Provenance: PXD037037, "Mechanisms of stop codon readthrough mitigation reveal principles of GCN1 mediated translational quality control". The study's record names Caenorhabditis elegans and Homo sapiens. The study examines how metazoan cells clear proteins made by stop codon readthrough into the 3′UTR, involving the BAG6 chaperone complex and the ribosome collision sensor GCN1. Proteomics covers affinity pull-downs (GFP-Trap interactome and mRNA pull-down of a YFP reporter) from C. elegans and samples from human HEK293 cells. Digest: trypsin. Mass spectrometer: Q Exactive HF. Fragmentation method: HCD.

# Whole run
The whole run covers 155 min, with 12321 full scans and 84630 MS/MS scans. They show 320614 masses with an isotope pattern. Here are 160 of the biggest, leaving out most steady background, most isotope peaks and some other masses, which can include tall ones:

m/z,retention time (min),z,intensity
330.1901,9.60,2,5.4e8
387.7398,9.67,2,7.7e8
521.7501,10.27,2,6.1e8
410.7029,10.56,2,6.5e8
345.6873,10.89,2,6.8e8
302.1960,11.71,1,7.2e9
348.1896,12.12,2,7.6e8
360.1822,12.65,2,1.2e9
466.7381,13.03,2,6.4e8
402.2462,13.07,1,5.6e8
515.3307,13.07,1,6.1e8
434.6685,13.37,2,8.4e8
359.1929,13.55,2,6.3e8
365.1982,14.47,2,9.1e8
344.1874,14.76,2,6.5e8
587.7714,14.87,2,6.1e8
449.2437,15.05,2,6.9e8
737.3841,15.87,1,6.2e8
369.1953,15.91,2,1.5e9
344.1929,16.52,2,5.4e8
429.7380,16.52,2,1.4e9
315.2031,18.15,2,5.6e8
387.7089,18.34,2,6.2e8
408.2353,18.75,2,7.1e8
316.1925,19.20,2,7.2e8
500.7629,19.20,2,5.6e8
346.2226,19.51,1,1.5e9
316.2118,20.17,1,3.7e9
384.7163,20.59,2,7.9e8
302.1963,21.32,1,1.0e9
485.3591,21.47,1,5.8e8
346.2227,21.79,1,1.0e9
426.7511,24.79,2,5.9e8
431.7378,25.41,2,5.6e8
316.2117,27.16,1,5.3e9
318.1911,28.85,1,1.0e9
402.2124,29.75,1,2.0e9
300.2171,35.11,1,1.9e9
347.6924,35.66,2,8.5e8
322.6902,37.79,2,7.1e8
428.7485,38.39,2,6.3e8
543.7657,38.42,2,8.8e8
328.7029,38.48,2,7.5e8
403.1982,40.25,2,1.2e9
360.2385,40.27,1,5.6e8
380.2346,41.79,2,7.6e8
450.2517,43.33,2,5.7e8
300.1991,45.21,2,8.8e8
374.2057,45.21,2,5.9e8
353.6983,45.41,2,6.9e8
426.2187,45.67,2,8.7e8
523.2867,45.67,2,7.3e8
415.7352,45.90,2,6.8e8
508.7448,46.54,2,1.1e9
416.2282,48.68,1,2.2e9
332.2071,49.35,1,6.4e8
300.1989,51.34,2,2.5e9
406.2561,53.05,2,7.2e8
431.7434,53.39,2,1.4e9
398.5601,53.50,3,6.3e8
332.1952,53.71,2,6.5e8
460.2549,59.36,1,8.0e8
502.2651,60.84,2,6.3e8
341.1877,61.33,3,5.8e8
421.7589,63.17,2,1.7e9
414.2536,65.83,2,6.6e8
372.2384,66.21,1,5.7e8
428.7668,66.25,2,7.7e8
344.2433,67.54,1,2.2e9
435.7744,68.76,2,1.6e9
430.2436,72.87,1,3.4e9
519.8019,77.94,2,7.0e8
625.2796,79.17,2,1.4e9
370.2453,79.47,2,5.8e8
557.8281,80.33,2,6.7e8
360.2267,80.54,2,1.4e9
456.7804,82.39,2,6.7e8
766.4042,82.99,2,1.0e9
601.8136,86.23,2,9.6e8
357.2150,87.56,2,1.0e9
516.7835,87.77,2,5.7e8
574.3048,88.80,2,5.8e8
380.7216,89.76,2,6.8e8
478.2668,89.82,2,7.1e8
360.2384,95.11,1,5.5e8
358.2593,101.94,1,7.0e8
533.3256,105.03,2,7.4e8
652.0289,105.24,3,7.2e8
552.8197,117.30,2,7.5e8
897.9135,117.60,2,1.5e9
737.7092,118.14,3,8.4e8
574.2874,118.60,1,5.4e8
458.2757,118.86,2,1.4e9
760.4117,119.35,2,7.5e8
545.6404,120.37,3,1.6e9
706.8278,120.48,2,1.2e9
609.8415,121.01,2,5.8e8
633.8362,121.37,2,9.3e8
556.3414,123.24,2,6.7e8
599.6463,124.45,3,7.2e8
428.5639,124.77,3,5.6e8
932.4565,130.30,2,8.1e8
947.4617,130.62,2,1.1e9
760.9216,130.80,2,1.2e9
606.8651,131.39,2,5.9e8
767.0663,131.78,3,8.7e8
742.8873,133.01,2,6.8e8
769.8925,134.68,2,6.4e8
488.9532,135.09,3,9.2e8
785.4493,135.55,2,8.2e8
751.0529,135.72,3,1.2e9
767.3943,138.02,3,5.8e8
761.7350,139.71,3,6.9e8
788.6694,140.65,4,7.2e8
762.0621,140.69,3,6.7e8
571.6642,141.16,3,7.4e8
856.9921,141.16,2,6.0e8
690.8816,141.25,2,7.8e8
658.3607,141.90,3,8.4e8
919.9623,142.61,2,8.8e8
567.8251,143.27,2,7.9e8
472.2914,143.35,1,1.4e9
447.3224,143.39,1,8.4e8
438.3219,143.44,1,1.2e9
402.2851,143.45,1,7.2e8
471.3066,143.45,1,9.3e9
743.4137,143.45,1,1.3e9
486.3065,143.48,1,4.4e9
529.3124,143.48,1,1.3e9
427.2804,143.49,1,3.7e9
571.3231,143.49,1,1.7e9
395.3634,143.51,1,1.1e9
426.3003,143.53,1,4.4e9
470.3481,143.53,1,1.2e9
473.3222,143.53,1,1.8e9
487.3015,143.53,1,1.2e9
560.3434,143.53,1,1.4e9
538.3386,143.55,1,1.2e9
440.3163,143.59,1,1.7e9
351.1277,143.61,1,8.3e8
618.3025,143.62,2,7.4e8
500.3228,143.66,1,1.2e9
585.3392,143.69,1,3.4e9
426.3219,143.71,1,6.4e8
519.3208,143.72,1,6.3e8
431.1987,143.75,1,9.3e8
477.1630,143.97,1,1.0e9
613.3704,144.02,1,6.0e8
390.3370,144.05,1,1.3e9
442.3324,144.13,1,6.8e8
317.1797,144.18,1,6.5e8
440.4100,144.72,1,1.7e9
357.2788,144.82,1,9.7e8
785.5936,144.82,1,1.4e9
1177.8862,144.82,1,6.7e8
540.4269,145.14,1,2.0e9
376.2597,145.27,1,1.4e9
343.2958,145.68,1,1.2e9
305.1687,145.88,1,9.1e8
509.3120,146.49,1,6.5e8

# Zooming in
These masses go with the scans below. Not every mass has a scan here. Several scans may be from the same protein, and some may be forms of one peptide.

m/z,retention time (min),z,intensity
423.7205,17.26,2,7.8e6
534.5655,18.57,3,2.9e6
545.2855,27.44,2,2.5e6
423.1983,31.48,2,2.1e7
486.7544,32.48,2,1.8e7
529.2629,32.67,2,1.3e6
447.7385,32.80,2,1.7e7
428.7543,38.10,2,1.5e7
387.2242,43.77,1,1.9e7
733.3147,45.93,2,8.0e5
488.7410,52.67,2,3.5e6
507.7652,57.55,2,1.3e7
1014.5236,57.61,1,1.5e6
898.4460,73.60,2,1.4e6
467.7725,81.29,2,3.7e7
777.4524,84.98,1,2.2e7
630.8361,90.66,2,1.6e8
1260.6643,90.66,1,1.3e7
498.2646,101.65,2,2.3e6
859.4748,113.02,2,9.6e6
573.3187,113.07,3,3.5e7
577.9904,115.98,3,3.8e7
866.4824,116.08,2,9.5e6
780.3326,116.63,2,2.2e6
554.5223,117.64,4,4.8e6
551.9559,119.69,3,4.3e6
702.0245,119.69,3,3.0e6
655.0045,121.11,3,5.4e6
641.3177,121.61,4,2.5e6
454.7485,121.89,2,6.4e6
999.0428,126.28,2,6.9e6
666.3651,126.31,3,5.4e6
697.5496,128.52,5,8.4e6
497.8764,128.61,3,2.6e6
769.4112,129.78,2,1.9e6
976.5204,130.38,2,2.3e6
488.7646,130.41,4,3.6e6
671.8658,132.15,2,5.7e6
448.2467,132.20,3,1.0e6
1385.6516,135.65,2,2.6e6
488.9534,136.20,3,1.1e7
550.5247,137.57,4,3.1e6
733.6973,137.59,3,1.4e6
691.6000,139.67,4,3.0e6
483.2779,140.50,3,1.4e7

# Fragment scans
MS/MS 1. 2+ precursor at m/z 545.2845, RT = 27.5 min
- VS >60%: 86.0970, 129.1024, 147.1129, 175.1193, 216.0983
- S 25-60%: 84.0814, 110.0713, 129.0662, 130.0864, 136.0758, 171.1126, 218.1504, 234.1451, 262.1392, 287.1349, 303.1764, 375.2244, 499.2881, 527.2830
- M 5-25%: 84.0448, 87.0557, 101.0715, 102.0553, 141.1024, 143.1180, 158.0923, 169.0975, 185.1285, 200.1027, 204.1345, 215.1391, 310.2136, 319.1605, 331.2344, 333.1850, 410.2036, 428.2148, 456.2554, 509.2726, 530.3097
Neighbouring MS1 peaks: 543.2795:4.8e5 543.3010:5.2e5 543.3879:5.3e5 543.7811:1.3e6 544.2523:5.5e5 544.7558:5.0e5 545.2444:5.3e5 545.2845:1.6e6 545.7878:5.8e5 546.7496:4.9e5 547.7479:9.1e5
Proposed sequence: not identified

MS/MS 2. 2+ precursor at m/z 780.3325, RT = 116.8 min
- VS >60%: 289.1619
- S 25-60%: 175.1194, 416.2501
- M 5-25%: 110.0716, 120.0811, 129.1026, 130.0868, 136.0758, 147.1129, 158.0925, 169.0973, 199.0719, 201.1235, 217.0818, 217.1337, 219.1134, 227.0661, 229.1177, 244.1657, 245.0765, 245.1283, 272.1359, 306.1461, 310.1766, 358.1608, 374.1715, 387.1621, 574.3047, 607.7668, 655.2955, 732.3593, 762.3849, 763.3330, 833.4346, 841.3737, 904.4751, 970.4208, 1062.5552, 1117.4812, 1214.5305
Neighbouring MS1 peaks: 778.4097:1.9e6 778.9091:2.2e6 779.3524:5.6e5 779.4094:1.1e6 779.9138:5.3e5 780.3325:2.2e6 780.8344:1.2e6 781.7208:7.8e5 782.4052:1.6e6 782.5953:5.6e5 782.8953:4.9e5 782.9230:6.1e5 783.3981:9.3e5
Proposed sequence: EDTPFEWTDEYK (secure, 99%)
Assigned peaks: 120.0811 = immonium F, 129.1026 = y(1)-H2O+, 130.0868 = y(1)-NH3+, 136.0758 = immonium Y, 147.1129 = y(1)+, 217.0818 = a(2)+, 227.0661 = b(2)-H2O+, 245.0765 = b(2)+, 310.1766 = y(2)+, 374.1715 = int PFE, 607.7668 = y(9)++, 655.2955 = y(5)+, 841.3737 = y(6)+, 970.4208 = y(7)+, 1117.4812 = y(8)+, 1214.5305 = y(9)+

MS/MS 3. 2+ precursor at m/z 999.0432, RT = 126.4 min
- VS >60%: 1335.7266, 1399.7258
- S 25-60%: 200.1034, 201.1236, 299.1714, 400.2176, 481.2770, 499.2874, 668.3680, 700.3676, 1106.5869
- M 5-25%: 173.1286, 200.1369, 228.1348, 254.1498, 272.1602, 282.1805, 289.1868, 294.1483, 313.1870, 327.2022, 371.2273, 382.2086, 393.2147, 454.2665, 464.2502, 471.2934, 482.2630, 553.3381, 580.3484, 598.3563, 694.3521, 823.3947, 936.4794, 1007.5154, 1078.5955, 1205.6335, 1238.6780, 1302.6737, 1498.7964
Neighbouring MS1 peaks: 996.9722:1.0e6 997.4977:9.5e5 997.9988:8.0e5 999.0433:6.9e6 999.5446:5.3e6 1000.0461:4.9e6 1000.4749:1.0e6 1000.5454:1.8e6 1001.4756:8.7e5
Proposed sequence: SLAQVVPPGSQNIEIAVM[Oxidation]K (secure, 99%)
Assigned peaks: 173.1286 = a(2)+, 200.1034 = int AQ, 201.1236 = b(2)+, 228.1348 = int QV, 254.1498 = b(3)-H2O+, 272.1602 = b(3)+, 294.1483 = y(2)+, 299.1714 = int AQV, 313.1870 = int LAQ, 327.2022 = int QVV, 382.2086 = b(4)-H2O+, 393.2147 = y(3)+, 400.2176 = b(4)+, 464.2502 = y(4)+, 471.2934 = a(5)+, 481.2770 = b(5)-H2O+, 482.2630 = b(5)-NH3+, 499.2874 = b(5)+, 580.3484 = b(6)-H2O+, 598.3563 = b(6)+, 668.3680 = y(13)-CH4SO++, 700.3676 = y(13)++, 1238.6780 = y(12)-CH4SO+, 1302.6737 = y(12)+, 1335.7266 = y(13)-CH4SO+, 1399.7258 = y(13)+, 1498.7964 = y(14)+

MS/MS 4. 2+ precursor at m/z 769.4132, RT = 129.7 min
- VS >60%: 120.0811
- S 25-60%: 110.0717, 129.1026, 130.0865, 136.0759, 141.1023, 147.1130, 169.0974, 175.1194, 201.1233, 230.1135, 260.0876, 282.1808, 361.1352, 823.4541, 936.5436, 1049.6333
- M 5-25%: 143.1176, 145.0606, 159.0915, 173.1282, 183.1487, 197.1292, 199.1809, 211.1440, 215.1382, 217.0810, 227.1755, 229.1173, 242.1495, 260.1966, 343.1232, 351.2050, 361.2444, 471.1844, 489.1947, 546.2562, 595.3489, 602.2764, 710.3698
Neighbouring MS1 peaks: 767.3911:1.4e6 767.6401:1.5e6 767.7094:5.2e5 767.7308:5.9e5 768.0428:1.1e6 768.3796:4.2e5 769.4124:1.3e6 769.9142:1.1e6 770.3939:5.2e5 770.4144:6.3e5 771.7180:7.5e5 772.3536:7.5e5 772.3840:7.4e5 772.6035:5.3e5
Proposed sequence: SGDTQIIIDYATLK (secure, 99%)
Assigned peaks: 129.1026 = y(1)-H2O+, 130.0865 = y(1)-NH3+, 136.0759 = immonium Y, 145.0606 = b(2)+, 147.1130 = y(1)+, 197.1292 = int TL-H2O, 199.1809 = int II-CO, 201.1233 = int ID-CO, 215.1382 = int TL, 217.0810 = int DT, 227.1755 = int II, 229.1173 = int ID, 230.1135 = int TQ, 242.1495 = int QI, 260.0876 = b(3)+, 260.1966 = y(2)+, 343.1232 = b(4)-H2O+, 361.1352 = b(4)+, 361.2444 = y(3)+, 471.1844 = b(5)-H2O+, 489.1947 = b(5)+, 595.3489 = y(5)+, 602.2764 = b(6)+, 710.3698 = y(6)+, 823.4541 = y(7)+, 936.5436 = y(8)+, 1049.6333 = y(9)+

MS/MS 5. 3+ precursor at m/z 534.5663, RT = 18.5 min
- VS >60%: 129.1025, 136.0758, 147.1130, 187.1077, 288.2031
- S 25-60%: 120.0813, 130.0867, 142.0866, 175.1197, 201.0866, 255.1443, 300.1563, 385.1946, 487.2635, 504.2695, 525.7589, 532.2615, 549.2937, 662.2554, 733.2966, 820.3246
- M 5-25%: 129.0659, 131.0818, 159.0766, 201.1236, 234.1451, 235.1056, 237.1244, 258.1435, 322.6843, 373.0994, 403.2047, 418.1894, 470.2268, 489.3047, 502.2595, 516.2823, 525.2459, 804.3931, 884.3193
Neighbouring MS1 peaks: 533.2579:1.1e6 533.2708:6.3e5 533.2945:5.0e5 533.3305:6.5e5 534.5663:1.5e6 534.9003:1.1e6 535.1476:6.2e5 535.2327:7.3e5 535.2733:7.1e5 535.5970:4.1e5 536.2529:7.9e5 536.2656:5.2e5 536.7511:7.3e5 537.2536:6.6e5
Proposed sequence: no peptide assigned

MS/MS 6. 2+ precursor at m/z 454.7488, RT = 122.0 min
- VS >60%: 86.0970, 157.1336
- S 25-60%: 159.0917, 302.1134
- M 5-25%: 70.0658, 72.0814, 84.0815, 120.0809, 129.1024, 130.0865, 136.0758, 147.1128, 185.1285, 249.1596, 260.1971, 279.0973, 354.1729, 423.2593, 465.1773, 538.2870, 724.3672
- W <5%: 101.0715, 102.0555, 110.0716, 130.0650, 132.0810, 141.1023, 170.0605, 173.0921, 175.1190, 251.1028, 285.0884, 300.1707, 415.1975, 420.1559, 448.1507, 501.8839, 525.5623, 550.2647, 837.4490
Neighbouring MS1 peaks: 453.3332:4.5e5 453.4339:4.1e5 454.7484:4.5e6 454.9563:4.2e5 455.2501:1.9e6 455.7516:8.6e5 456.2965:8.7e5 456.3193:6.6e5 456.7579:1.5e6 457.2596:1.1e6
Proposed sequence: ALWDYIK (secure, 99%)
Assigned peaks: 84.0815 = immonium K-NH3, 86.0970 = immonium L/I, 129.1024 = y(1)-H2O+, 130.0865 = y(1)-NH3+, 136.0758 = immonium Y, 147.1128 = y(1)+, 157.1336 = a(2)+, 159.0917 = immonium W, 185.1285 = b(2)+, 251.1028 = int DY-CO, 260.1971 = y(2)+, 279.0973 = int DY, 300.1707 = int LW, 302.1134 = int WD, 354.1729 = y(5)-NH3++, 415.1975 = int LWD, 423.2593 = y(3)+, 465.1773 = int WDY, 538.2870 = y(4)+, 724.3672 = y(5)+, 837.4490 = y(6)+

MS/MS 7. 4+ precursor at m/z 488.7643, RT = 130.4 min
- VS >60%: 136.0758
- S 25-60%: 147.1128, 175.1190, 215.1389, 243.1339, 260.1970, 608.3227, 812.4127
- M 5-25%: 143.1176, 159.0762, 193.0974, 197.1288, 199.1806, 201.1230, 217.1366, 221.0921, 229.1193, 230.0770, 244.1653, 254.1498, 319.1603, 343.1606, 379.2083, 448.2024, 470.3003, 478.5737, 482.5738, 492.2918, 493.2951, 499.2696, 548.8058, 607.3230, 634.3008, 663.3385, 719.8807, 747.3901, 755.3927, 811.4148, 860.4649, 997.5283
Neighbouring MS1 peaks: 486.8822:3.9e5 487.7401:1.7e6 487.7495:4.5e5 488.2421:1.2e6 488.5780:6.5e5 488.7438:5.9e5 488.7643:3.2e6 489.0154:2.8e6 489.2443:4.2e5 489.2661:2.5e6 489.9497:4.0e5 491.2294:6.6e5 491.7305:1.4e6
Proposed sequence: GTIEILNDVHLIK[Carboxymethyl]EGDK (favoured, 75%)
Assigned peaks: 147.1128 = y(1)+, 159.0762 = b(2)+, 244.1653 = a(3)+, 254.1498 = b(3)-H2O+, 319.1603 = y(3)+, 343.1606 = int LND, 448.2024 = y(4)+, 499.2696 = y(8)++, 548.8058 = y(9)++, 634.3008 = y(5)+, 663.3385 = y(11)++, 719.8807 = y(12)++, 747.3901 = y(6)+, 860.4649 = y(7)+, 997.5283 = y(8)+

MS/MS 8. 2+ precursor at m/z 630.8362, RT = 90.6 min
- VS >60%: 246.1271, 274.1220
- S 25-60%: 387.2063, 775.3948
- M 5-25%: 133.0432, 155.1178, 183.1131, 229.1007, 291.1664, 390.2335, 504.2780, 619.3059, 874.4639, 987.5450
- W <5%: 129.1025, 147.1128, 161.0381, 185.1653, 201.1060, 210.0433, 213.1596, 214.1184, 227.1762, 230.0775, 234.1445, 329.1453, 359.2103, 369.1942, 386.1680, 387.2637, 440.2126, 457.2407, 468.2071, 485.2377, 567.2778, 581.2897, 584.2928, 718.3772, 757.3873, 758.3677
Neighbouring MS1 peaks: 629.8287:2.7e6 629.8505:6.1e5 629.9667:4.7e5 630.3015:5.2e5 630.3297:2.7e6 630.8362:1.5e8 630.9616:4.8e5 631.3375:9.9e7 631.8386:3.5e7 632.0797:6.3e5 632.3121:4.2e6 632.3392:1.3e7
Proposed sequence: C[Carbamidomethyl]LLVGVDNVGSK (secure, 99%)
Assigned peaks: 129.1025 = y(1)-H2O+, 133.0432 = a(1)+, 147.1128 = y(1)+, 185.1653 = int LV-CO, 213.1596 = int LV, 214.1184 = int NV, 227.1762 = int LL, 230.0775 = int DN, 234.1445 = y(2)+, 246.1271 = a(2)+, 274.1220 = b(2)+, 291.1664 = y(3)+, 329.1453 = int VDN, 359.2103 = a(3)+, 369.1942 = b(3)-H2O+, 386.1680 = int GVDN, 387.2063 = b(3)+, 390.2335 = y(4)+, 504.2780 = y(5)+, 619.3059 = y(6)+, 718.3772 = y(7)+, 757.3873 = b(7)+, 758.3677 = y(8)-NH3+, 775.3948 = y(8)+, 874.4639 = y(9)+, 987.5450 = y(10)+

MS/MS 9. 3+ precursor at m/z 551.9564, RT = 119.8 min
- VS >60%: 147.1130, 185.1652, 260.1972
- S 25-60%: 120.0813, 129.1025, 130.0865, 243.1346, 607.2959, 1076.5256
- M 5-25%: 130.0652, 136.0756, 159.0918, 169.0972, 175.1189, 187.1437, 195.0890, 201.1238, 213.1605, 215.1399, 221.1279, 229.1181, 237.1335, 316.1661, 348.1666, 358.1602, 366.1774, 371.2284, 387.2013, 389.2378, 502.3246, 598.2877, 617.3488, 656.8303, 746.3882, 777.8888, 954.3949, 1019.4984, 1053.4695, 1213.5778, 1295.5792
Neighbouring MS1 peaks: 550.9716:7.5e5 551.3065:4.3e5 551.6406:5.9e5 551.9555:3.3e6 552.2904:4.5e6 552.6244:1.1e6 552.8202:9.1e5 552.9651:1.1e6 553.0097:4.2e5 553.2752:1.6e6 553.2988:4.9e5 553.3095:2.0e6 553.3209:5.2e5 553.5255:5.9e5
Proposed sequence: VLEVHGSWEDLELK (secure, 99%)
Assigned peaks: 129.1025 = y(1)-H2O+, 130.0865 = y(1)-NH3+, 147.1130 = y(1)+, 159.0918 = immonium W, 185.1652 = a(2)+, 195.0890 = int HG, 201.1238 = int EV-CO, 213.1605 = b(2)+, 215.1399 = int LE-CO, 229.1181 = int EV, 237.1335 = int VH, 243.1346 = int LE, 260.1972 = y(2)+, 348.1666 = int EVH-H2O, 358.1602 = int EDL, 366.1774 = int EVH, 371.2284 = y(3)-H2O+, 389.2378 = y(3)+, 502.3246 = y(4)+, 598.2877 = y(10)-H2O++, 607.2959 = y(10)++, 617.3488 = y(5)+, 656.8303 = y(11)++, 746.3882 = y(6)+, 777.8888 = y(13)++, 1019.4984 = y(8)+, 1076.5256 = y(9)+, 1213.5778 = y(10)+

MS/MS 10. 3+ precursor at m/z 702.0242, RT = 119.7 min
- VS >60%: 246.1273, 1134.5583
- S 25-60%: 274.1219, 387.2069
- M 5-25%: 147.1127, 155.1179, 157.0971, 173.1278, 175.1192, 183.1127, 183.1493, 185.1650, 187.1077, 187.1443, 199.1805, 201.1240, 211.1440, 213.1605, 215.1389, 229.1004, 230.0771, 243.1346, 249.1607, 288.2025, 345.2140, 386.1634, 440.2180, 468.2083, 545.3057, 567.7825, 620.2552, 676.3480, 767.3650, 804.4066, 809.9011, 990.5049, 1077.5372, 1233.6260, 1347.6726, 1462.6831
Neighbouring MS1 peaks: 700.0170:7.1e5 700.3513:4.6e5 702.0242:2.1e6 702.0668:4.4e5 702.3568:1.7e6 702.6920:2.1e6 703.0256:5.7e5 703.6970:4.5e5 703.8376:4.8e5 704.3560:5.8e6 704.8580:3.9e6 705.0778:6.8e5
Against scan 8, the neutral mass is about 843.39 Da heavier. Recurring here: that scan's b(2)+ and b(3)+. Shifted by that mass: that scan's y(1)+ to 990.5049 (y(7)+ here), y(2)+ to 1077.5372 (y(8)+ here), y(3)+ to 1134.5583 (y(9)+ here), y(4)+ to 1233.6260 (y(10)+ here), y(5)+ to 1347.6726 (y(11)+ here).
Proposed sequence: C[Carbamidomethyl]LLVGVDNVGSK[Carboxymethyl]QMQEIR (favoured, 75%)
Assigned peaks: 157.0971 = int VG, 175.1192 = y(1)+, 185.1650 = int LV-CO, 213.1605 = int LV, 215.1389 = int EI-CO, 230.0771 = int DN, 243.1346 = int EI, 246.1273 = a(2)+, 274.1219 = b(2)+, 288.2025 = y(2)+, 387.2069 = b(3)+, 545.3057 = y(4)+, 567.7825 = y(9)++, 676.3480 = y(5)+, 804.4066 = y(6)+, 809.9011 = y(14)++, 990.5049 = y(7)+, 1077.5372 = y(8)+, 1134.5583 = y(9)+, 1233.6260 = y(10)+, 1347.6726 = y(11)+

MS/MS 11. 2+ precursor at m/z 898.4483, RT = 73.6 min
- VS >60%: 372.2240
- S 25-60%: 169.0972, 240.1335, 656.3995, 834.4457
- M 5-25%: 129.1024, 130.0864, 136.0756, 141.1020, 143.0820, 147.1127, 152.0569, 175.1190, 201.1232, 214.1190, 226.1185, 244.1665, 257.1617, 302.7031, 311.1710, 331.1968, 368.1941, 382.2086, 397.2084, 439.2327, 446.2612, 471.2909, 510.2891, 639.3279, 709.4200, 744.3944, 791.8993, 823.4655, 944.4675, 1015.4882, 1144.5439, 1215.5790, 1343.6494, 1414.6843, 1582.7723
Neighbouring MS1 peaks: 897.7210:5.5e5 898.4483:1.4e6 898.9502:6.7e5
Proposed sequence: not identified

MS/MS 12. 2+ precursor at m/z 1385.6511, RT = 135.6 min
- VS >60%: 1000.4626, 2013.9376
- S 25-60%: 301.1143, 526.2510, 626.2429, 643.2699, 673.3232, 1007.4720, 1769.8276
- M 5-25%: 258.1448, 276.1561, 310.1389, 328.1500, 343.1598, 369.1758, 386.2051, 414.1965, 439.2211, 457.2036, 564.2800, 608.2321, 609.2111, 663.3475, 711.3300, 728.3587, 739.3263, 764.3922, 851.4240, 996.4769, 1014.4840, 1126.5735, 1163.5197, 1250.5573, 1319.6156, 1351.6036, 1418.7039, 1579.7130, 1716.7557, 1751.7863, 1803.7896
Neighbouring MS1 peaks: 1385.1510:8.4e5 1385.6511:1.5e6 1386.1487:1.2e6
Proposed sequence: ADNLNDIPLSHEVTSYPTEFSYEK picked at isotope +1 (secure, 99%)
Assigned peaks: 258.1448 = y(2)-H2O+, 276.1561 = y(2)+, 301.1143 = b(3)+, 310.1389 = int PTE-H2O, 328.1500 = int PTE, 343.1598 = int DNL, 386.2051 = a(4)+, 414.1965 = b(4)+, 439.2211 = y(3)+, 457.2036 = int DNLN, 526.2510 = y(4)+, 564.2800 = int PLSHE, 626.2429 = b(6)-NH3+, 643.2699 = b(6)+, 663.3475 = int PLSHEV, 673.3232 = y(5)+, 739.3263 = b(7)-NH3+, 1000.4626 = y(8)+, 1007.4720 = y(17)++, 1163.5197 = y(9)+, 1250.5573 = y(10)+, 1319.6156 = b(12)+, 1351.6036 = y(11)+, 1418.7039 = b(13)+, 1579.7130 = y(13)+, 1716.7557 = y(14)+, 1769.8276 = b(16)+, 1803.7896 = y(15)+, 2013.9376 = y(17)+

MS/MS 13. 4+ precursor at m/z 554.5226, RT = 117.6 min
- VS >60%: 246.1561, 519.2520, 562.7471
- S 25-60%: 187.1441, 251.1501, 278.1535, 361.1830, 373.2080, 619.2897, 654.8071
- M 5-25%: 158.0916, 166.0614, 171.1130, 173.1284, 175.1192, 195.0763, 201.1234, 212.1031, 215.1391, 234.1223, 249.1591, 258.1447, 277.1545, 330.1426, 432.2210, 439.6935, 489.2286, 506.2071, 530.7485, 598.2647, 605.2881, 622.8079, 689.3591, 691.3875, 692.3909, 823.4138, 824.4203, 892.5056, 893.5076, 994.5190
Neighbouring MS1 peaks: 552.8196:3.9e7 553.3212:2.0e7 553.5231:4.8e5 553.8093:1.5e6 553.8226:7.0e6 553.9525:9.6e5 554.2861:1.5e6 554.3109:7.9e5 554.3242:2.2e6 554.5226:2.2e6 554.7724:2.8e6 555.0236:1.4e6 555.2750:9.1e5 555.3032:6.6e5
Proposed sequence: IHM[Oxidation]IDDHVM[Oxidation]LAFAGLSADAR (secure, 99%)
Assigned peaks: 158.0916 = y(1)-NH3+, 171.1130 = int GL, 173.1284 = int LS-CO, 175.1192 = y(1)+, 201.1234 = int LS, 246.1561 = y(2)+, 251.1501 = b(2)+, 258.1447 = int GLS, 361.1830 = y(3)+, 432.2210 = y(4)+, 439.6935 = b(7)++, 489.2286 = b(8)++, 519.2520 = y(5)+, 562.7471 = b(9)++, 619.2897 = b(10)++, 654.8071 = b(11)++, 689.3591 = y(7)+

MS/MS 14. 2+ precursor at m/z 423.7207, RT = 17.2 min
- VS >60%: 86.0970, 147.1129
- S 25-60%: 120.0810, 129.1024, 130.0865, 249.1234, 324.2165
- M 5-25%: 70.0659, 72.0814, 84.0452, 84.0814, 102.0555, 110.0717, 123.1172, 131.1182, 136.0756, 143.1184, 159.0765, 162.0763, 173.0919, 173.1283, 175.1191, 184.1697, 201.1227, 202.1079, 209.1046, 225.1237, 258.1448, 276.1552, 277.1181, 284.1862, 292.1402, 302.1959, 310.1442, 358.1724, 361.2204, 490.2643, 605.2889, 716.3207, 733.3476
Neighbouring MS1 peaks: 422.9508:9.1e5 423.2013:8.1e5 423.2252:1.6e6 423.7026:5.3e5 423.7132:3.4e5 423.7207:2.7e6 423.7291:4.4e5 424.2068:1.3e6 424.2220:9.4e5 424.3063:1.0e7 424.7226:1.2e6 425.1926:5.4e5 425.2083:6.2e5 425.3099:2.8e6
Proposed sequence: IQDESVR (secure, 99%)
Assigned peaks: 72.0814 = immonium V, 84.0452 = immonium E-H2O, 86.0970 = immonium L/I, 102.0555 = immonium E, 175.1191 = y(1)+, 225.1237 = b(2)-NH3+, 358.1724 = y(6)-H2O++, 361.2204 = y(3)+, 490.2643 = y(4)+, 605.2889 = y(5)+, 716.3207 = y(6)-NH3+, 733.3476 = y(6)+

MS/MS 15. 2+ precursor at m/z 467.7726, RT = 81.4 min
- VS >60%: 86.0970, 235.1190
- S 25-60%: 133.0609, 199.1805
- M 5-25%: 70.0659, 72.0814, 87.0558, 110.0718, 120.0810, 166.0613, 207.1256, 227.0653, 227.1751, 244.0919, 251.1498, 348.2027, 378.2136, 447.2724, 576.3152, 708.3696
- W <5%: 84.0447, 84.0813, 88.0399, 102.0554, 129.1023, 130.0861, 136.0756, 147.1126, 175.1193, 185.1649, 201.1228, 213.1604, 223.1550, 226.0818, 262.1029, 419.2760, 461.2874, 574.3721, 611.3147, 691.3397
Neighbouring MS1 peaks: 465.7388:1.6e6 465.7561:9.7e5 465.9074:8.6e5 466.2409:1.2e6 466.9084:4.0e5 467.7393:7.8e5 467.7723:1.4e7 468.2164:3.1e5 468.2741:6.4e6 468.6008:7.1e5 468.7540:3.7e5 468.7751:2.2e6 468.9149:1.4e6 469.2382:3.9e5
Proposed sequence: LLPHIVEN (secure, 99%)
Assigned peaks: 70.0659 = immonium P, 72.0814 = immonium V, 84.0447 = immonium E-H2O, 86.0970 = immonium L/I, 87.0558 = immonium N, 102.0554 = immonium E, 110.0718 = immonium H, 133.0609 = y(1)+, 185.1649 = int IV-CO, 199.1805 = a(2)+, 207.1256 = int PH-CO, 213.1604 = int IV, 223.1550 = int HI-CO, 227.1751 = b(2)+, 235.1190 = int PH, 244.0919 = y(2)-H2O+, 251.1498 = int HI, 262.1029 = y(2)+, 348.2027 = int LPH, 447.2724 = int PHIV, 461.2874 = b(4)+, 574.3721 = b(5)+, 576.3152 = int PHIVE, 611.3147 = y(5)+, 691.3397 = y(6)-NH3+, 708.3696 = y(6)+

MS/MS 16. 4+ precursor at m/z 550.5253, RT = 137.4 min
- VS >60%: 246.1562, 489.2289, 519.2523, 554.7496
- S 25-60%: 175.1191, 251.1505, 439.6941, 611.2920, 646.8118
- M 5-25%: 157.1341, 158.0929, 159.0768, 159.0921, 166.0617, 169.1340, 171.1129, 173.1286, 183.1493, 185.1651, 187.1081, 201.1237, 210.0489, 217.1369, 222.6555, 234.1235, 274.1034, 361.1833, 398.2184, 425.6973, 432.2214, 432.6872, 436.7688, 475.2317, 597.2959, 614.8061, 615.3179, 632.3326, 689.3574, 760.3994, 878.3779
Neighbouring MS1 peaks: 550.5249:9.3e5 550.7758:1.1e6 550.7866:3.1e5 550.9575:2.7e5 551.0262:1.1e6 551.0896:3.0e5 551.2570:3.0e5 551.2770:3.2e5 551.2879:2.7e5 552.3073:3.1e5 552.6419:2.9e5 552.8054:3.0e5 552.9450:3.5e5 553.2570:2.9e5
Compared with scan 13, the neutral mass is about 15.99 Da lighter. The peaks in common include that scan's b(7)++, b(8)++, y(1)+, y(2)+, y(3)+, y(4)+, y(5)+ and y(7)+. Moved by the same mass, divided by the ion's charge: scan 13's b(9)++ to 554.7496, b(10)++ to 611.2920, b(11)++ to 646.8118.
Proposed sequence: IHM[Oxidation]IDDHVMLAFAGLSADAR (secure, 99%)
Assigned peaks: 158.0929 = y(1)-NH3+, 159.0768 = int SA, 171.1129 = int GL, 173.1286 = int LS-CO, 175.1191 = y(1)+, 201.1237 = int LS, 246.1562 = y(2)+, 251.1505 = b(2)+, 274.1034 = int SAD, 361.1833 = y(3)+, 432.2214 = y(4)+, 439.6941 = b(7)++, 489.2289 = b(8)++, 519.2523 = y(5)+, 554.7496 = b(9)++, 611.2920 = b(10)++, 632.3326 = y(6)+, 646.8118 = b(11)++, 689.3574 = y(7)+, 760.3994 = y(8)+, 878.3779 = b(7)+

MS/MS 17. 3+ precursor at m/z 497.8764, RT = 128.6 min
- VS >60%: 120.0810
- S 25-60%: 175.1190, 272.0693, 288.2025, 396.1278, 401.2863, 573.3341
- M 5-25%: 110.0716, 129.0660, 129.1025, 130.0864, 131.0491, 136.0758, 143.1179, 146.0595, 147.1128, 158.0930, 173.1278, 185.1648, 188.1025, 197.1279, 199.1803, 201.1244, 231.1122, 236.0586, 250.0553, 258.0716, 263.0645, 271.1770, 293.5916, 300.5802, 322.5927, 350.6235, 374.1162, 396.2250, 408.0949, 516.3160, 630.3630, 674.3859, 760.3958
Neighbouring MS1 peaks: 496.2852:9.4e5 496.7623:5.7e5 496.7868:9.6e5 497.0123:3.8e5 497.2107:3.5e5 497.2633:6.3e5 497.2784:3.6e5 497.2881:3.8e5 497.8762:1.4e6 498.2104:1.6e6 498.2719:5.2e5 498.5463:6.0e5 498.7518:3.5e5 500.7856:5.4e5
Proposed sequence: unassigned

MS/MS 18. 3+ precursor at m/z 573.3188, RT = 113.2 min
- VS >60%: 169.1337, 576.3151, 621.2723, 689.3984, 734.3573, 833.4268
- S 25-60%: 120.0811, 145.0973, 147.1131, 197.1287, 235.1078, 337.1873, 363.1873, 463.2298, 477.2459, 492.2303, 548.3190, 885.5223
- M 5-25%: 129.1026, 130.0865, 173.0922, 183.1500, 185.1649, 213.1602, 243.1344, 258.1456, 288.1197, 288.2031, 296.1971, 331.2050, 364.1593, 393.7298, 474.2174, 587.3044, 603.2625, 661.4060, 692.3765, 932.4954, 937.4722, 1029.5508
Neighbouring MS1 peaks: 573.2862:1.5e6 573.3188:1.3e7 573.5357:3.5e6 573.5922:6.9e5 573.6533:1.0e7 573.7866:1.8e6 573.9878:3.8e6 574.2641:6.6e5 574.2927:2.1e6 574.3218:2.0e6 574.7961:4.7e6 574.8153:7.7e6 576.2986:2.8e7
Proposed sequence: LPEHVIPVVIEESEK (secure, 99%)
Assigned peaks: 129.1026 = y(1)-H2O+, 130.0865 = y(1)-NH3+, 147.1131 = y(1)+, 169.1337 = int PV-CO, 173.0922 = y(3)-H2O++, 183.1500 = a(2)+, 185.1649 = int VI-CO, 197.1287 = int PV, 213.1602 = int VI, 243.1344 = int IE, 258.1456 = y(2)-H2O+, 296.1971 = int PVV, 363.1873 = y(3)+, 364.1593 = int PEH, 393.7298 = b(7)++, 463.2298 = int PEHV, 474.2174 = y(4)-H2O+, 477.2459 = b(4)+, 492.2303 = y(4)+, 548.3190 = a(5)+, 576.3151 = b(5)+, 603.2625 = y(5)-H2O+, 621.2723 = y(5)+, 661.4060 = a(6)+, 689.3984 = b(6)+, 734.3573 = y(6)+, 833.4268 = y(7)+, 885.5223 = b(8)+, 932.4954 = y(8)+, 1029.5508 = y(9)+

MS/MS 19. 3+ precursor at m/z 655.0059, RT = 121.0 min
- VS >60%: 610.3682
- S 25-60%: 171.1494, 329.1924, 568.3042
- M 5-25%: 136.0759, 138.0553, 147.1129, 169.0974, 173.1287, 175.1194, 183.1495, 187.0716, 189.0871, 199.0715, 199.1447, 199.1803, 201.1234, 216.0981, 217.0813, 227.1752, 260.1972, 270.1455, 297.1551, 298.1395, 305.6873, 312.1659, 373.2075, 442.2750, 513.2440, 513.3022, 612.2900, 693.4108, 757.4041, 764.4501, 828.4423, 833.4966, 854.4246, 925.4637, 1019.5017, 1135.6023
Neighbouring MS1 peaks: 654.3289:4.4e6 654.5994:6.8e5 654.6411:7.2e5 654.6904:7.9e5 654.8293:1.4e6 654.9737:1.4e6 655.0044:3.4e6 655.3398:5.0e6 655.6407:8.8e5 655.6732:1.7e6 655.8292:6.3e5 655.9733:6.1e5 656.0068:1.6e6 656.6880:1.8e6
Proposed sequence: DTVNTVYATAVAM[Oxidation]PALPGR (probable, 90%)
Assigned peaks: 136.0759 = immonium Y, 169.0974 = int PA, 173.1287 = int TV-CO, 175.1194 = y(1)+, 189.0871 = a(2)+, 199.0715 = b(2)-H2O+, 201.1234 = int TV, 216.0981 = int NT, 217.0813 = b(2)+, 298.1395 = b(3)-H2O+, 305.6873 = y(6)++, 312.1659 = y(3)-NH3+, 329.1924 = y(3)+, 442.2750 = y(4)+, 610.3682 = y(6)+, 757.4041 = y(7)+, 828.4423 = y(8)+

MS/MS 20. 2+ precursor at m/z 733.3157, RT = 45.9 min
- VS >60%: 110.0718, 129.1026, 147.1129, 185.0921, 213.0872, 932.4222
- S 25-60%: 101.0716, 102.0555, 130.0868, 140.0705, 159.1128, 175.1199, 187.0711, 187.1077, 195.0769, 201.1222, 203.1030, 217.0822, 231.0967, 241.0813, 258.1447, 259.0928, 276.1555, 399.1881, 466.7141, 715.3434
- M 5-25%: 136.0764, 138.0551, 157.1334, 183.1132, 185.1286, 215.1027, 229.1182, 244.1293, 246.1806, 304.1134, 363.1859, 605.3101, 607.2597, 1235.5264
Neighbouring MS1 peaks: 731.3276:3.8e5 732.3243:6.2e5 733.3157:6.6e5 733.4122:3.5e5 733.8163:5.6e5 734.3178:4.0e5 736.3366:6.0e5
Proposed sequence: ETSDTPDLTDDEK (probable, 90%)
Assigned peaks: 102.0555 = a(1)+, 129.1026 = y(1)-H2O+, 130.0868 = y(1)-NH3+, 147.1129 = y(1)+, 203.1030 = a(2)+, 213.0872 = b(2)-H2O+, 231.0967 = b(2)+, 258.1447 = y(2)-H2O+, 276.1555 = y(2)+, 304.1134 = int TSD, 466.7141 = y(8)++, 607.2597 = y(5)+, 932.4222 = y(8)+, 1235.5264 = y(11)+

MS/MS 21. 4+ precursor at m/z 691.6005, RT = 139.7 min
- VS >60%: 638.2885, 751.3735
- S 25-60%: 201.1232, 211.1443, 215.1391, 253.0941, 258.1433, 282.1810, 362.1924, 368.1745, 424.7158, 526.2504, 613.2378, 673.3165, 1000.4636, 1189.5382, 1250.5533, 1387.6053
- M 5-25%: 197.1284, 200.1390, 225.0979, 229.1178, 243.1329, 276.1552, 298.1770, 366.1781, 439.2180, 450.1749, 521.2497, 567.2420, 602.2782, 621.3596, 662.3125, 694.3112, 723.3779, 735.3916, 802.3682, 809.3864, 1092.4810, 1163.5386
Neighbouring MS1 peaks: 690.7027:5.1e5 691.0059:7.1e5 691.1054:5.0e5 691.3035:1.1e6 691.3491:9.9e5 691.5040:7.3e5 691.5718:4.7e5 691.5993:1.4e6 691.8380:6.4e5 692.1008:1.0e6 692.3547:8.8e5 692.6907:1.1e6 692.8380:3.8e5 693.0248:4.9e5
Proposed sequence: ASNIHDIPLTTLVHSYPTEFSYEK picked at isotope +1 (secure, 99%)
Assigned peaks: 197.1284 = int LT-H2O, 201.1232 = int DI-CO, 211.1443 = int IP, 215.1391 = int LT, 225.0979 = int HS, 229.1178 = int DI, 253.0941 = int HD, 258.1433 = y(2)-H2O+, 276.1552 = y(2)+, 366.1781 = int IHD, 424.7158 = b(8)++, 439.2180 = y(3)+, 526.2504 = y(4)+, 638.2885 = b(6)+, 673.3165 = y(5)+, 694.3112 = y(11)++, 723.3779 = a(7)+, 751.3735 = b(7)+, 802.3682 = y(6)+, 1000.4636 = y(8)+, 1250.5533 = y(10)+, 1387.6053 = y(11)+

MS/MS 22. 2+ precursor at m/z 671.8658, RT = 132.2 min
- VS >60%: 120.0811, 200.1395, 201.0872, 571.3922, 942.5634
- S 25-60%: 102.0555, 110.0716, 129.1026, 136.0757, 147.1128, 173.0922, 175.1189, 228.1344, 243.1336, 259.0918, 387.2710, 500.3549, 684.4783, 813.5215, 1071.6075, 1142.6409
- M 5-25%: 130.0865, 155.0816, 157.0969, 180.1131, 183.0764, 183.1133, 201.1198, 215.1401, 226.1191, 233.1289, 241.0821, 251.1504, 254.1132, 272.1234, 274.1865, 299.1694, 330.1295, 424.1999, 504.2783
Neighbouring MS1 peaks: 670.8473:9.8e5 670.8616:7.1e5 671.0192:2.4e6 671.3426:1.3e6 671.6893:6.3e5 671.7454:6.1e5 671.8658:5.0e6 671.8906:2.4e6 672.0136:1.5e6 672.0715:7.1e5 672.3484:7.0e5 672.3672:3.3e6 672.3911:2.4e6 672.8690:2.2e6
Proposed sequence: EAAEEEIALLVR (secure, 99%)
Assigned peaks: 102.0555 = a(1)+, 173.0922 = a(2)+, 175.1189 = y(1)+, 183.0764 = b(2)-H2O+, 201.0872 = b(2)+, 215.1401 = int EI-CO, 241.0821 = int EE-H2O, 243.1336 = int EI, 254.1132 = b(3)-H2O+, 259.0918 = int EE, 272.1234 = b(3)+, 274.1865 = y(2)+, 330.1295 = int AEE, 387.2710 = y(3)+, 500.3549 = y(4)+, 571.3922 = y(5)+, 684.4783 = y(6)+, 813.5215 = y(7)+, 942.5634 = y(8)+, 1071.6075 = y(9)+, 1142.6409 = y(10)+

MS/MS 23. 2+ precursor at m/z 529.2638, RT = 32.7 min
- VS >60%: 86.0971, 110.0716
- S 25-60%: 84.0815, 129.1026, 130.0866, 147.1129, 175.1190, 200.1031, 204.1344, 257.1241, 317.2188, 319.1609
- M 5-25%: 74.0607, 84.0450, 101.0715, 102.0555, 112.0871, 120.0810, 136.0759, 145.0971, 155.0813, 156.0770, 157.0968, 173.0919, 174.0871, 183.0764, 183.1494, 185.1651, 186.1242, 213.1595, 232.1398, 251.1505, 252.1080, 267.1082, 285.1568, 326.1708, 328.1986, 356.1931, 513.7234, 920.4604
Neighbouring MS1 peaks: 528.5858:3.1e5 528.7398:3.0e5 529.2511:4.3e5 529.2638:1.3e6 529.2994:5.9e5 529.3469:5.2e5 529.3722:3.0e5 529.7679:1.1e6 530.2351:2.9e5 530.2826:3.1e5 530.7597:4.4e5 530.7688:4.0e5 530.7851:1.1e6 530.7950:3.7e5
Proposed sequence: HNDLQQFR (uncertain, 60%); alternatively HIVSSSQDGK (outside chance, 15%)
Assigned peaks (best match): 84.0450 = immonium Q-NH3, 86.0971 = immonium L/I, 101.0715 = immonium Q, 110.0716 = immonium H, 112.0871 = immonium R-NH3, 120.0810 = immonium F, 175.1190 = y(1)+, 252.1080 = b(2)+, 920.4604 = y(7)+

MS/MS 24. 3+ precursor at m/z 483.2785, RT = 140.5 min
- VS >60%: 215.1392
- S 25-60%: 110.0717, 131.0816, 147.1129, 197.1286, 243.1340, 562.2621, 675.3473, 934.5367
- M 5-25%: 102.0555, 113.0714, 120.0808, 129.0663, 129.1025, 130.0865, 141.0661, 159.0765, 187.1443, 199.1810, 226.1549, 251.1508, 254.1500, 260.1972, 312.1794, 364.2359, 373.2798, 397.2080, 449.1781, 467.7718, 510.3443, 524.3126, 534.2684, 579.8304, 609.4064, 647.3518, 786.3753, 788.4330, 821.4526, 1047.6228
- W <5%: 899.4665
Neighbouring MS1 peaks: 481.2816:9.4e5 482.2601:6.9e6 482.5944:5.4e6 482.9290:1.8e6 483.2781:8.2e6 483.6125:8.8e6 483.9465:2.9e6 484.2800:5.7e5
Proposed sequence: GTIEILN[Ammonia-loss]DVHLIK (favoured, 75%)
Assigned peaks: 102.0555 = immonium E, 110.0717 = immonium H, 129.1025 = y(1)-H2O+, 130.0865 = y(1)-NH3+, 131.0816 = a(2)+, 141.0661 = b(2)-H2O+, 147.1129 = y(1)+, 159.0765 = b(2)+, 187.1443 = y(3)++, 197.1286 = int TI-H2O, 215.1392 = int TI, 243.1340 = int IE, 251.1508 = int HL, 254.1500 = b(3)-H2O+, 260.1972 = y(2)+, 364.2359 = int HLI, 373.2798 = y(3)+, 449.1781 = int N[Ammonia-loss]DVH, 467.7718 = y(8)++, 510.3443 = y(4)+, 524.3126 = y(9)++, 579.8304 = y(10)-H2O++, 609.4064 = y(5)+, 821.4526 = y(7)+, 934.5367 = y(8)+, 1047.6228 = y(9)+

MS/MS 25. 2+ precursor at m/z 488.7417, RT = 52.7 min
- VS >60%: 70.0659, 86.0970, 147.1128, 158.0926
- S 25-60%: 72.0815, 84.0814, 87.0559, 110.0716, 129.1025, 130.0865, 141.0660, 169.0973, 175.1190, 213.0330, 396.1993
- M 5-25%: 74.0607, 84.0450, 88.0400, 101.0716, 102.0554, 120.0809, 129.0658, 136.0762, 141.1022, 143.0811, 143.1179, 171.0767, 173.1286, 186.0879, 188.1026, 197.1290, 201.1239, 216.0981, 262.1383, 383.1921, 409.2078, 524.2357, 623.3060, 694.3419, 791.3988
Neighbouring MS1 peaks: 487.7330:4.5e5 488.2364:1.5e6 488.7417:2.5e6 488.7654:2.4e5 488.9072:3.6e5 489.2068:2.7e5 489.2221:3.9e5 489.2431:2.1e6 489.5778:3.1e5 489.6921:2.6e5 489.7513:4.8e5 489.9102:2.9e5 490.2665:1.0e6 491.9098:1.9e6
Proposed sequence: NAPAVDFDK (secure, 99%)
Assigned peaks: 70.0659 = immonium P, 72.0815 = immonium V, 84.0814 = immonium K-NH3, 87.0559 = a(1)+, 88.0400 = immonium D, 120.0809 = immonium F, 129.1025 = y(1)-H2O+, 130.0865 = y(1)-NH3+, 141.1022 = int AP-CO, 147.1128 = y(1)+, 158.0926 = a(2)+, 169.0973 = int AP, 186.0879 = b(2)+, 262.1383 = y(2)+, 383.1921 = int PAVD, 396.1993 = y(7)++, 409.2078 = y(3)+, 524.2357 = y(4)+, 623.3060 = y(5)+, 694.3419 = y(6)+, 791.3988 = y(7)+

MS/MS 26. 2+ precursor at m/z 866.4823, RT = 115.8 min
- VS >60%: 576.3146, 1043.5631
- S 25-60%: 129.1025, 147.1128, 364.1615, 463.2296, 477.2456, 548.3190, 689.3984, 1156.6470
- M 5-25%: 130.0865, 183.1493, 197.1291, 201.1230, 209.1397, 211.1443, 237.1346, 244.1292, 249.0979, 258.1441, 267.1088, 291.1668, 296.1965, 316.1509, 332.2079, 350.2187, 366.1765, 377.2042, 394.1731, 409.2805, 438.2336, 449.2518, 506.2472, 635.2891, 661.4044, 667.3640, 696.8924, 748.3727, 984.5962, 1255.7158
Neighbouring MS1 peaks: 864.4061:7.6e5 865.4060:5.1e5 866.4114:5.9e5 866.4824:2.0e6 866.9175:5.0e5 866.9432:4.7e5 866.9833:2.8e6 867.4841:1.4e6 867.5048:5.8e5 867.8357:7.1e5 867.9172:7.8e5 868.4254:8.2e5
Proposed sequence: LPEHVIPVVIEETEK (secure, 99%)
Assigned peaks: 129.1025 = y(1)-H2O+, 130.0865 = y(1)-NH3+, 147.1128 = y(1)+, 183.1493 = a(2)+, 197.1291 = int PV, 209.1397 = int HV-CO, 211.1443 = b(2)+, 237.1346 = int HV, 249.0979 = int EH-H2O, 258.1441 = y(2)-H2O+, 267.1088 = int EH, 296.1965 = int PVV, 350.2187 = int HVI, 364.1615 = int PEH, 366.1765 = int EHV, 377.2042 = y(3)+, 409.2805 = int VIPV, 449.2518 = a(4)+, 463.2296 = int PEHV, 477.2456 = b(4)+, 506.2472 = y(4)+, 548.3190 = a(5)+, 576.3146 = b(5)+, 635.2891 = y(5)+, 661.4044 = a(6)+, 667.3640 = int PVVIEE, 689.3984 = b(6)+, 696.8924 = y(12)++, 748.3727 = y(6)+, 984.5962 = b(9)+, 1043.5631 = y(9)+, 1156.6470 = y(10)+, 1255.7158 = y(11)+

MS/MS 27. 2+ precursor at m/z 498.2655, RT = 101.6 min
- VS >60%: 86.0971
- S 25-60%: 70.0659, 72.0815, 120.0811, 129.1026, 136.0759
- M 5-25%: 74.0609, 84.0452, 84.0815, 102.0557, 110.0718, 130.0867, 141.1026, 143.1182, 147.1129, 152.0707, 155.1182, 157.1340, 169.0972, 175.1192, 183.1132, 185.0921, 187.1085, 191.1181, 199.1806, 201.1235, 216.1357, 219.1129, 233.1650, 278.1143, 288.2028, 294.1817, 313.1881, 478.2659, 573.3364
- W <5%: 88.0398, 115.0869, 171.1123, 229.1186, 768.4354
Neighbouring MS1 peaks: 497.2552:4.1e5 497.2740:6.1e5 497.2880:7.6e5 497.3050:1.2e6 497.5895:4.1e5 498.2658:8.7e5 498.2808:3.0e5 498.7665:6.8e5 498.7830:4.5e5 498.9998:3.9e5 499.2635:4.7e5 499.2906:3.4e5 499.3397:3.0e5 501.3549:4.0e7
Proposed sequence: AFIADPSKF (uncertain, 45%)
Assigned peaks: 70.0659 = immonium P, 84.0815 = immonium K-NH3, 86.0971 = immonium L/I, 88.0398 = immonium D, 120.0811 = immonium F, 191.1181 = a(2)+, 219.1129 = b(2)+, 294.1817 = y(2)+, 313.1881 = int PSK, 478.2659 = y(4)+

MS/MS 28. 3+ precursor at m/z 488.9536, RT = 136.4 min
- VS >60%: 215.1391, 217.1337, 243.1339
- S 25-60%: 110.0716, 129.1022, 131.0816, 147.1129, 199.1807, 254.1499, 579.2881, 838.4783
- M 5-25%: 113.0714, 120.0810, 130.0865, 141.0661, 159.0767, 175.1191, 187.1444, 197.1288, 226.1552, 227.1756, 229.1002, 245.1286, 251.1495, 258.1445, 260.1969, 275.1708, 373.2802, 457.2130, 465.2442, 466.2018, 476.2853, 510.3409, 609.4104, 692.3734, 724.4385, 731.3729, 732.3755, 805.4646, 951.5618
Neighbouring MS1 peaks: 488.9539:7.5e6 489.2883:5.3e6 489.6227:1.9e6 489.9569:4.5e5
Proposed sequence: GTIEILNDVHLIK (secure, 99%)
Assigned peaks: 110.0716 = immonium H, 129.1022 = y(1)-H2O+, 130.0865 = y(1)-NH3+, 131.0816 = a(2)+, 141.0661 = b(2)-H2O+, 147.1129 = y(1)+, 159.0767 = b(2)+, 187.1444 = y(3)++, 254.1499 = b(3)-H2O+, 260.1969 = y(2)+, 373.2802 = y(3)+, 465.2442 = int DVHL, 466.2018 = int NDVH, 476.2853 = y(8)++, 510.3409 = y(4)+, 609.4104 = y(5)+, 724.4385 = y(6)+, 838.4783 = y(7)+, 951.5618 = y(8)+

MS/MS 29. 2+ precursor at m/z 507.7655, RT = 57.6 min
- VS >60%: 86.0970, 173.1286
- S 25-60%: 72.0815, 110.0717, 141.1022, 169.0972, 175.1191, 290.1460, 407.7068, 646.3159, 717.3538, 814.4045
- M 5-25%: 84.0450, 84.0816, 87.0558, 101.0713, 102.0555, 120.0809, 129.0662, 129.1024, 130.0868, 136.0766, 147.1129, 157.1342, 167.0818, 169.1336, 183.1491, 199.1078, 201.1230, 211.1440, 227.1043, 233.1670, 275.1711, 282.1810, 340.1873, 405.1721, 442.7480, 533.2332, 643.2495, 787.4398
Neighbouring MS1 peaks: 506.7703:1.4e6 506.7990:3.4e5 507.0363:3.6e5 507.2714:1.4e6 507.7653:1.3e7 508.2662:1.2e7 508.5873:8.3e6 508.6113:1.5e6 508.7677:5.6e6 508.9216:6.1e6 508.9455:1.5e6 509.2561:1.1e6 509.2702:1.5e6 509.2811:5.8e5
Proposed sequence: SIPALQDDR (secure, 99%)
Assigned peaks: 84.0450 = immonium Q-NH3, 86.0970 = immonium L/I, 101.0713 = immonium Q, 141.1022 = int PA-CO, 169.0972 = int PA, 173.1286 = a(2)+, 175.1191 = y(1)+, 183.1491 = int IP-CO, 201.1230 = b(2)+, 211.1440 = int IP, 282.1810 = int IPA, 290.1460 = y(2)+, 405.1721 = y(3)+, 407.7068 = y(7)++, 533.2332 = y(4)+, 646.3159 = y(5)+, 717.3538 = y(6)+, 814.4045 = y(7)+

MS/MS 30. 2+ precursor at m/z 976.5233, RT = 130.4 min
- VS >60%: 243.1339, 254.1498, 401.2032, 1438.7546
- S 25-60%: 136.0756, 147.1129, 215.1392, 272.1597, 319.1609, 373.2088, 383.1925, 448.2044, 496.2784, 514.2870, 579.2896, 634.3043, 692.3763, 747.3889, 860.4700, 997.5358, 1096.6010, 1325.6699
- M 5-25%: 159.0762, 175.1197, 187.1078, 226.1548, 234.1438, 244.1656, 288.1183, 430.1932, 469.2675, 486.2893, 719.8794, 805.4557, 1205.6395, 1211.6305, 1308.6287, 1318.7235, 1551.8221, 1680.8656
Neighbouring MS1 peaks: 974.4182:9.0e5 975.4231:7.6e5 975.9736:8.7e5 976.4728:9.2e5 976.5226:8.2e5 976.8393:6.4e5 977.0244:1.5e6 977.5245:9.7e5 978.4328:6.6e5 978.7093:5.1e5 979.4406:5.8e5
Relative to scan 28, the neutral mass is about 487.19 Da heavier. Recurring here: scan 28's b(2)+ and y(1)+. Moved by the same mass: that scan's y(2)+ to 747.3889 (y(6)+ here), y(3)+ to 860.4700 (y(7)+ here), y(4)+ to 997.5358 (y(8)+ here), y(5)+ to 1096.6010 (y(9)+ here), y(6)+ to 1211.6305 (y(10)+ here).
Proposed sequence: GTIEILNDVHLIK[Carboxymethyl]EGDK (favoured, 75%)
Assigned peaks: 147.1129 = y(1)+, 159.0762 = b(2)+, 215.1392 = int TI, 243.1339 = int IE, 244.1656 = a(3)+, 254.1498 = b(3)-H2O+, 272.1597 = b(3)+, 319.1609 = y(3)+, 373.2088 = a(4)+, 383.1925 = b(4)-H2O+, 401.2032 = b(4)+, 430.1932 = y(4)-H2O+, 448.2044 = y(4)+, 486.2893 = a(5)+, 496.2784 = b(5)-H2O+, 514.2870 = b(5)+, 634.3043 = y(5)+, 719.8794 = y(12)++, 747.3889 = y(6)+, 860.4700 = y(7)+, 997.5358 = y(8)+, 1096.6010 = y(9)+, 1211.6305 = y(10)+, 1325.6699 = y(11)+, 1438.7546 = y(12)+, 1680.8656 = y(14)+

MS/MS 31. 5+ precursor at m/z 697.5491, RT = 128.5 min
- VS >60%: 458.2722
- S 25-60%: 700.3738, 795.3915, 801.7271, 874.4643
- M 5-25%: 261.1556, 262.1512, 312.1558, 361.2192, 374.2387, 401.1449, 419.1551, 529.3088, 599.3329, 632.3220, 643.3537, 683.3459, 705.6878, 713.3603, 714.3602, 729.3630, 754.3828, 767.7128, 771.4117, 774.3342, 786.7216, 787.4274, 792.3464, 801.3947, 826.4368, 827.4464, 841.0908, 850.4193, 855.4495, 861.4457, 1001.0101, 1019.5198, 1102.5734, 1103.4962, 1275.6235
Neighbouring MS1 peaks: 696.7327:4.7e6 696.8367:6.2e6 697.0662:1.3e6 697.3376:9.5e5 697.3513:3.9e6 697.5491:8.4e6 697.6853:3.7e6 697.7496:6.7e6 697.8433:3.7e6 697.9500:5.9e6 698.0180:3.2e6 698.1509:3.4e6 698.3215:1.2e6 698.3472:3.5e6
Proposed sequence: LLEDVRNDLEELNRPGHNADTFYAGNAPVSR picked at isotope +1 (probable, 85%)
Assigned peaks: 262.1512 = y(2)+, 361.2192 = y(3)+, 458.2722 = y(4)+, 529.3088 = y(5)+, 643.3537 = y(6)+, 683.3459 = y(7)-NH3+, 700.3738 = y(7)+, 705.6878 = b(18)+++, 729.3630 = b(19)+++, 754.3828 = y(8)-NH3+, 767.7128 = b(20)+++, 771.4117 = y(8)+, 801.3947 = b(21)+++, 801.7271 = b(21)+++ M+1, 850.4193 = b(22)+++, 855.4495 = b(14)++, 1001.0101 = b(17)++

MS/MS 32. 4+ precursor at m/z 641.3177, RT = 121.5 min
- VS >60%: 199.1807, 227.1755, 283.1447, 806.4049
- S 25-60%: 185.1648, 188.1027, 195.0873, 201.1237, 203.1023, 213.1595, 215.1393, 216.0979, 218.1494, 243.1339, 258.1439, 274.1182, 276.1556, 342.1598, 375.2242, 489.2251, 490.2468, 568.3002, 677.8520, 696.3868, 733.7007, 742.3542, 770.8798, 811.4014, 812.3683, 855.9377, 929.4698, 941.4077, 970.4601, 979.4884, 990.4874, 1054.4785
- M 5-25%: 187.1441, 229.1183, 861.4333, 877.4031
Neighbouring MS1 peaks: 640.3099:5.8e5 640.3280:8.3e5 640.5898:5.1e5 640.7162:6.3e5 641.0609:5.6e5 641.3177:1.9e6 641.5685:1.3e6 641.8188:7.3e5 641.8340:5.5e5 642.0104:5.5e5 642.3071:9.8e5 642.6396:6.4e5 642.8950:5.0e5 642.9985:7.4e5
Proposed sequence: NTFFGHFVAGETEEEVRHVVEK picked at isotope +1 (probable, 90%)
Assigned peaks: 188.1027 = a(2)+, 216.0979 = b(2)+, 258.1439 = y(2)-H2O+, 276.1556 = y(2)+, 375.2242 = y(3)+, 489.2251 = int FFGH, 677.8520 = y(11)++, 733.7007 = y(19)+++, 770.8798 = y(13)++, 806.4049 = y(14)++, 855.9377 = y(15)++, 929.4698 = y(16)++

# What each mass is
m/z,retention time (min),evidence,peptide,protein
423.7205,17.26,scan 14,IQDESVR,ifc-2
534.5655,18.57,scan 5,not assigned,-
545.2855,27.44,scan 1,not assigned,-
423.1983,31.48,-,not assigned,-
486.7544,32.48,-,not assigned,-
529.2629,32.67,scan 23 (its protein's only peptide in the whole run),HNDLQQFR (uncertain),"spr-3, if the peptide is right (rests on one peptide)"
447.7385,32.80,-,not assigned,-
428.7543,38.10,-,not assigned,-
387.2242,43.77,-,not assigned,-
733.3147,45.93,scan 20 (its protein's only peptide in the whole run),ETSDTPDLTDDEK,ttc-4 (rests on one peptide)
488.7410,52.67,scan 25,NAPAVDFDK,jmjc-1
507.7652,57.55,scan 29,SIPALQDDR,pas-4
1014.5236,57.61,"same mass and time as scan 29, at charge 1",SIPALQDDR,pas-4
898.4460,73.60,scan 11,not assigned,-
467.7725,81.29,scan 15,LLPHIVEN,rplp-0
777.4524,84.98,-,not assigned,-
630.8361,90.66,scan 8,C[Carbamidomethyl]LLVGVDNVGSK,rplp-0
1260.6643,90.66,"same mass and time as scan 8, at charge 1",C[Carbamidomethyl]LLVGVDNVGSK,rplp-0
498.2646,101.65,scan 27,AFIADPSKF (only a guess),"rplp-0, if the peptide is right"
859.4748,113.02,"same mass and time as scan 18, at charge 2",LPEHVIPVVIEESEK,63 kDa sperm flagellar membrane protein (G5EBP5)
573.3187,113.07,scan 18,LPEHVIPVVIEESEK,63 kDa sperm flagellar membrane protein (G5EBP5)
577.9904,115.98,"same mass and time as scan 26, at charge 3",LPEHVIPVVIEETEK,63 kDa sperm flagellar membrane protein (G5EBP5)
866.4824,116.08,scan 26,LPEHVIPVVIEETEK,63 kDa sperm flagellar membrane protein (G5EBP5)
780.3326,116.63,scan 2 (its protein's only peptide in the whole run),EDTPFEWTDEYK,rsf-1 (rests on one peptide)
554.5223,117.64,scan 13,IHM[Oxidation]IDDHVM[Oxidation]LAFAGLSADAR,pas-4
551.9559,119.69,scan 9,VLEVHGSWEDLELK,xpa-1
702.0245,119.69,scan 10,C[Carbamidomethyl]LLVGVDNVGSK[Carboxymethyl]QMQEIR (uncertain),"rplp-0, if the peptide is right"
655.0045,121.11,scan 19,DTVNTVYATAVAM[Oxidation]PALPGR,col-122
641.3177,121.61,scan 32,NTFFGHFVAGETEEEVRHVVEK picked at isotope +1,prdh-1
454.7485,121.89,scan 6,ALWDYIK,DM2 domain-containing protein (Q22749)
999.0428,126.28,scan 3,SLAQVVPPGSQNIEIAVM[Oxidation]K,pas-4
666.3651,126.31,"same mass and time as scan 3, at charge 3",SLAQVVPPGSQNIEIAVM[Oxidation]K,pas-4
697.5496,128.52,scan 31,LLEDVRNDLEELNRPGHNADTFYAGNAPVSR picked at isotope +1,mct-2
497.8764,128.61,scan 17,not assigned,-
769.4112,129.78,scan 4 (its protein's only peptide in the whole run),SGDTQIIIDYATLK,panl-3 (rests on one peptide)
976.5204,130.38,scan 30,GTIEILNDVHLIK[Carboxymethyl]EGDK (uncertain),"rplp-0, if the peptide is right"
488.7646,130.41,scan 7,GTIEILNDVHLIK[Carboxymethyl]EGDK (uncertain),"rplp-0, if the peptide is right"
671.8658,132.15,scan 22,EAAEEEIALLVR,DM2 domain-containing protein (Q22749)
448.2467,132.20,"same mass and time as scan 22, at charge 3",EAAEEEIALLVR,DM2 domain-containing protein (Q22749)
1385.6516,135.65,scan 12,ADNLNDIPLSHEVTSYPTEFSYEK picked at isotope +1,63 kDa sperm flagellar membrane protein (G5EBP5)
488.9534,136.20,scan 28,GTIEILNDVHLIK,rplp-0
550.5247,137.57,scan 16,IHM[Oxidation]IDDHVMLAFAGLSADAR,pas-4
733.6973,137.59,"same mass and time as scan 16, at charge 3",IHM[Oxidation]IDDHVMLAFAGLSADAR,pas-4
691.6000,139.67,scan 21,ASNIHDIPLTTLVHSYPTEFSYEK picked at isotope +1,63 kDa sperm flagellar membrane protein (G5EBP5)
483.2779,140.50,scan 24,GTIEILN[Ammonia-loss]DVHLIK (uncertain),"rplp-0, if the peptide is right"

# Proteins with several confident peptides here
- Scans 3, 13, 16 and 29: 3 peptides of Proteasome subunit alpha type-7 (pas-4, Q95005). These scans cover residues 50-58, 63-82 and 195-213 of its 253 residues.
- Scans 6 and 22: 2 peptides of DM2 domain-containing protein (CELE_T24G10.2, Q22749). These scans cover residues 15-26 and 223-229 of its 347 residues.
- Scans 8, 15 and 28: 3 peptides of Large ribosomal subunit protein uL10 (rplp-0, Q93572). These scans cover residues 27-38, 78-85 and 150-162 of its 312 residues. Scans 7, 10, 24, 27 and 30 may belong here too.
- Scans 12, 18, 21 and 26: 4 peptides of 63 kDa sperm flagellar membrane protein (CELE_ZC247.1, G5EBP5). These scans cover residues 359-373, 436-450, 1863-1886 and 2094-2117 of its 4389 residues.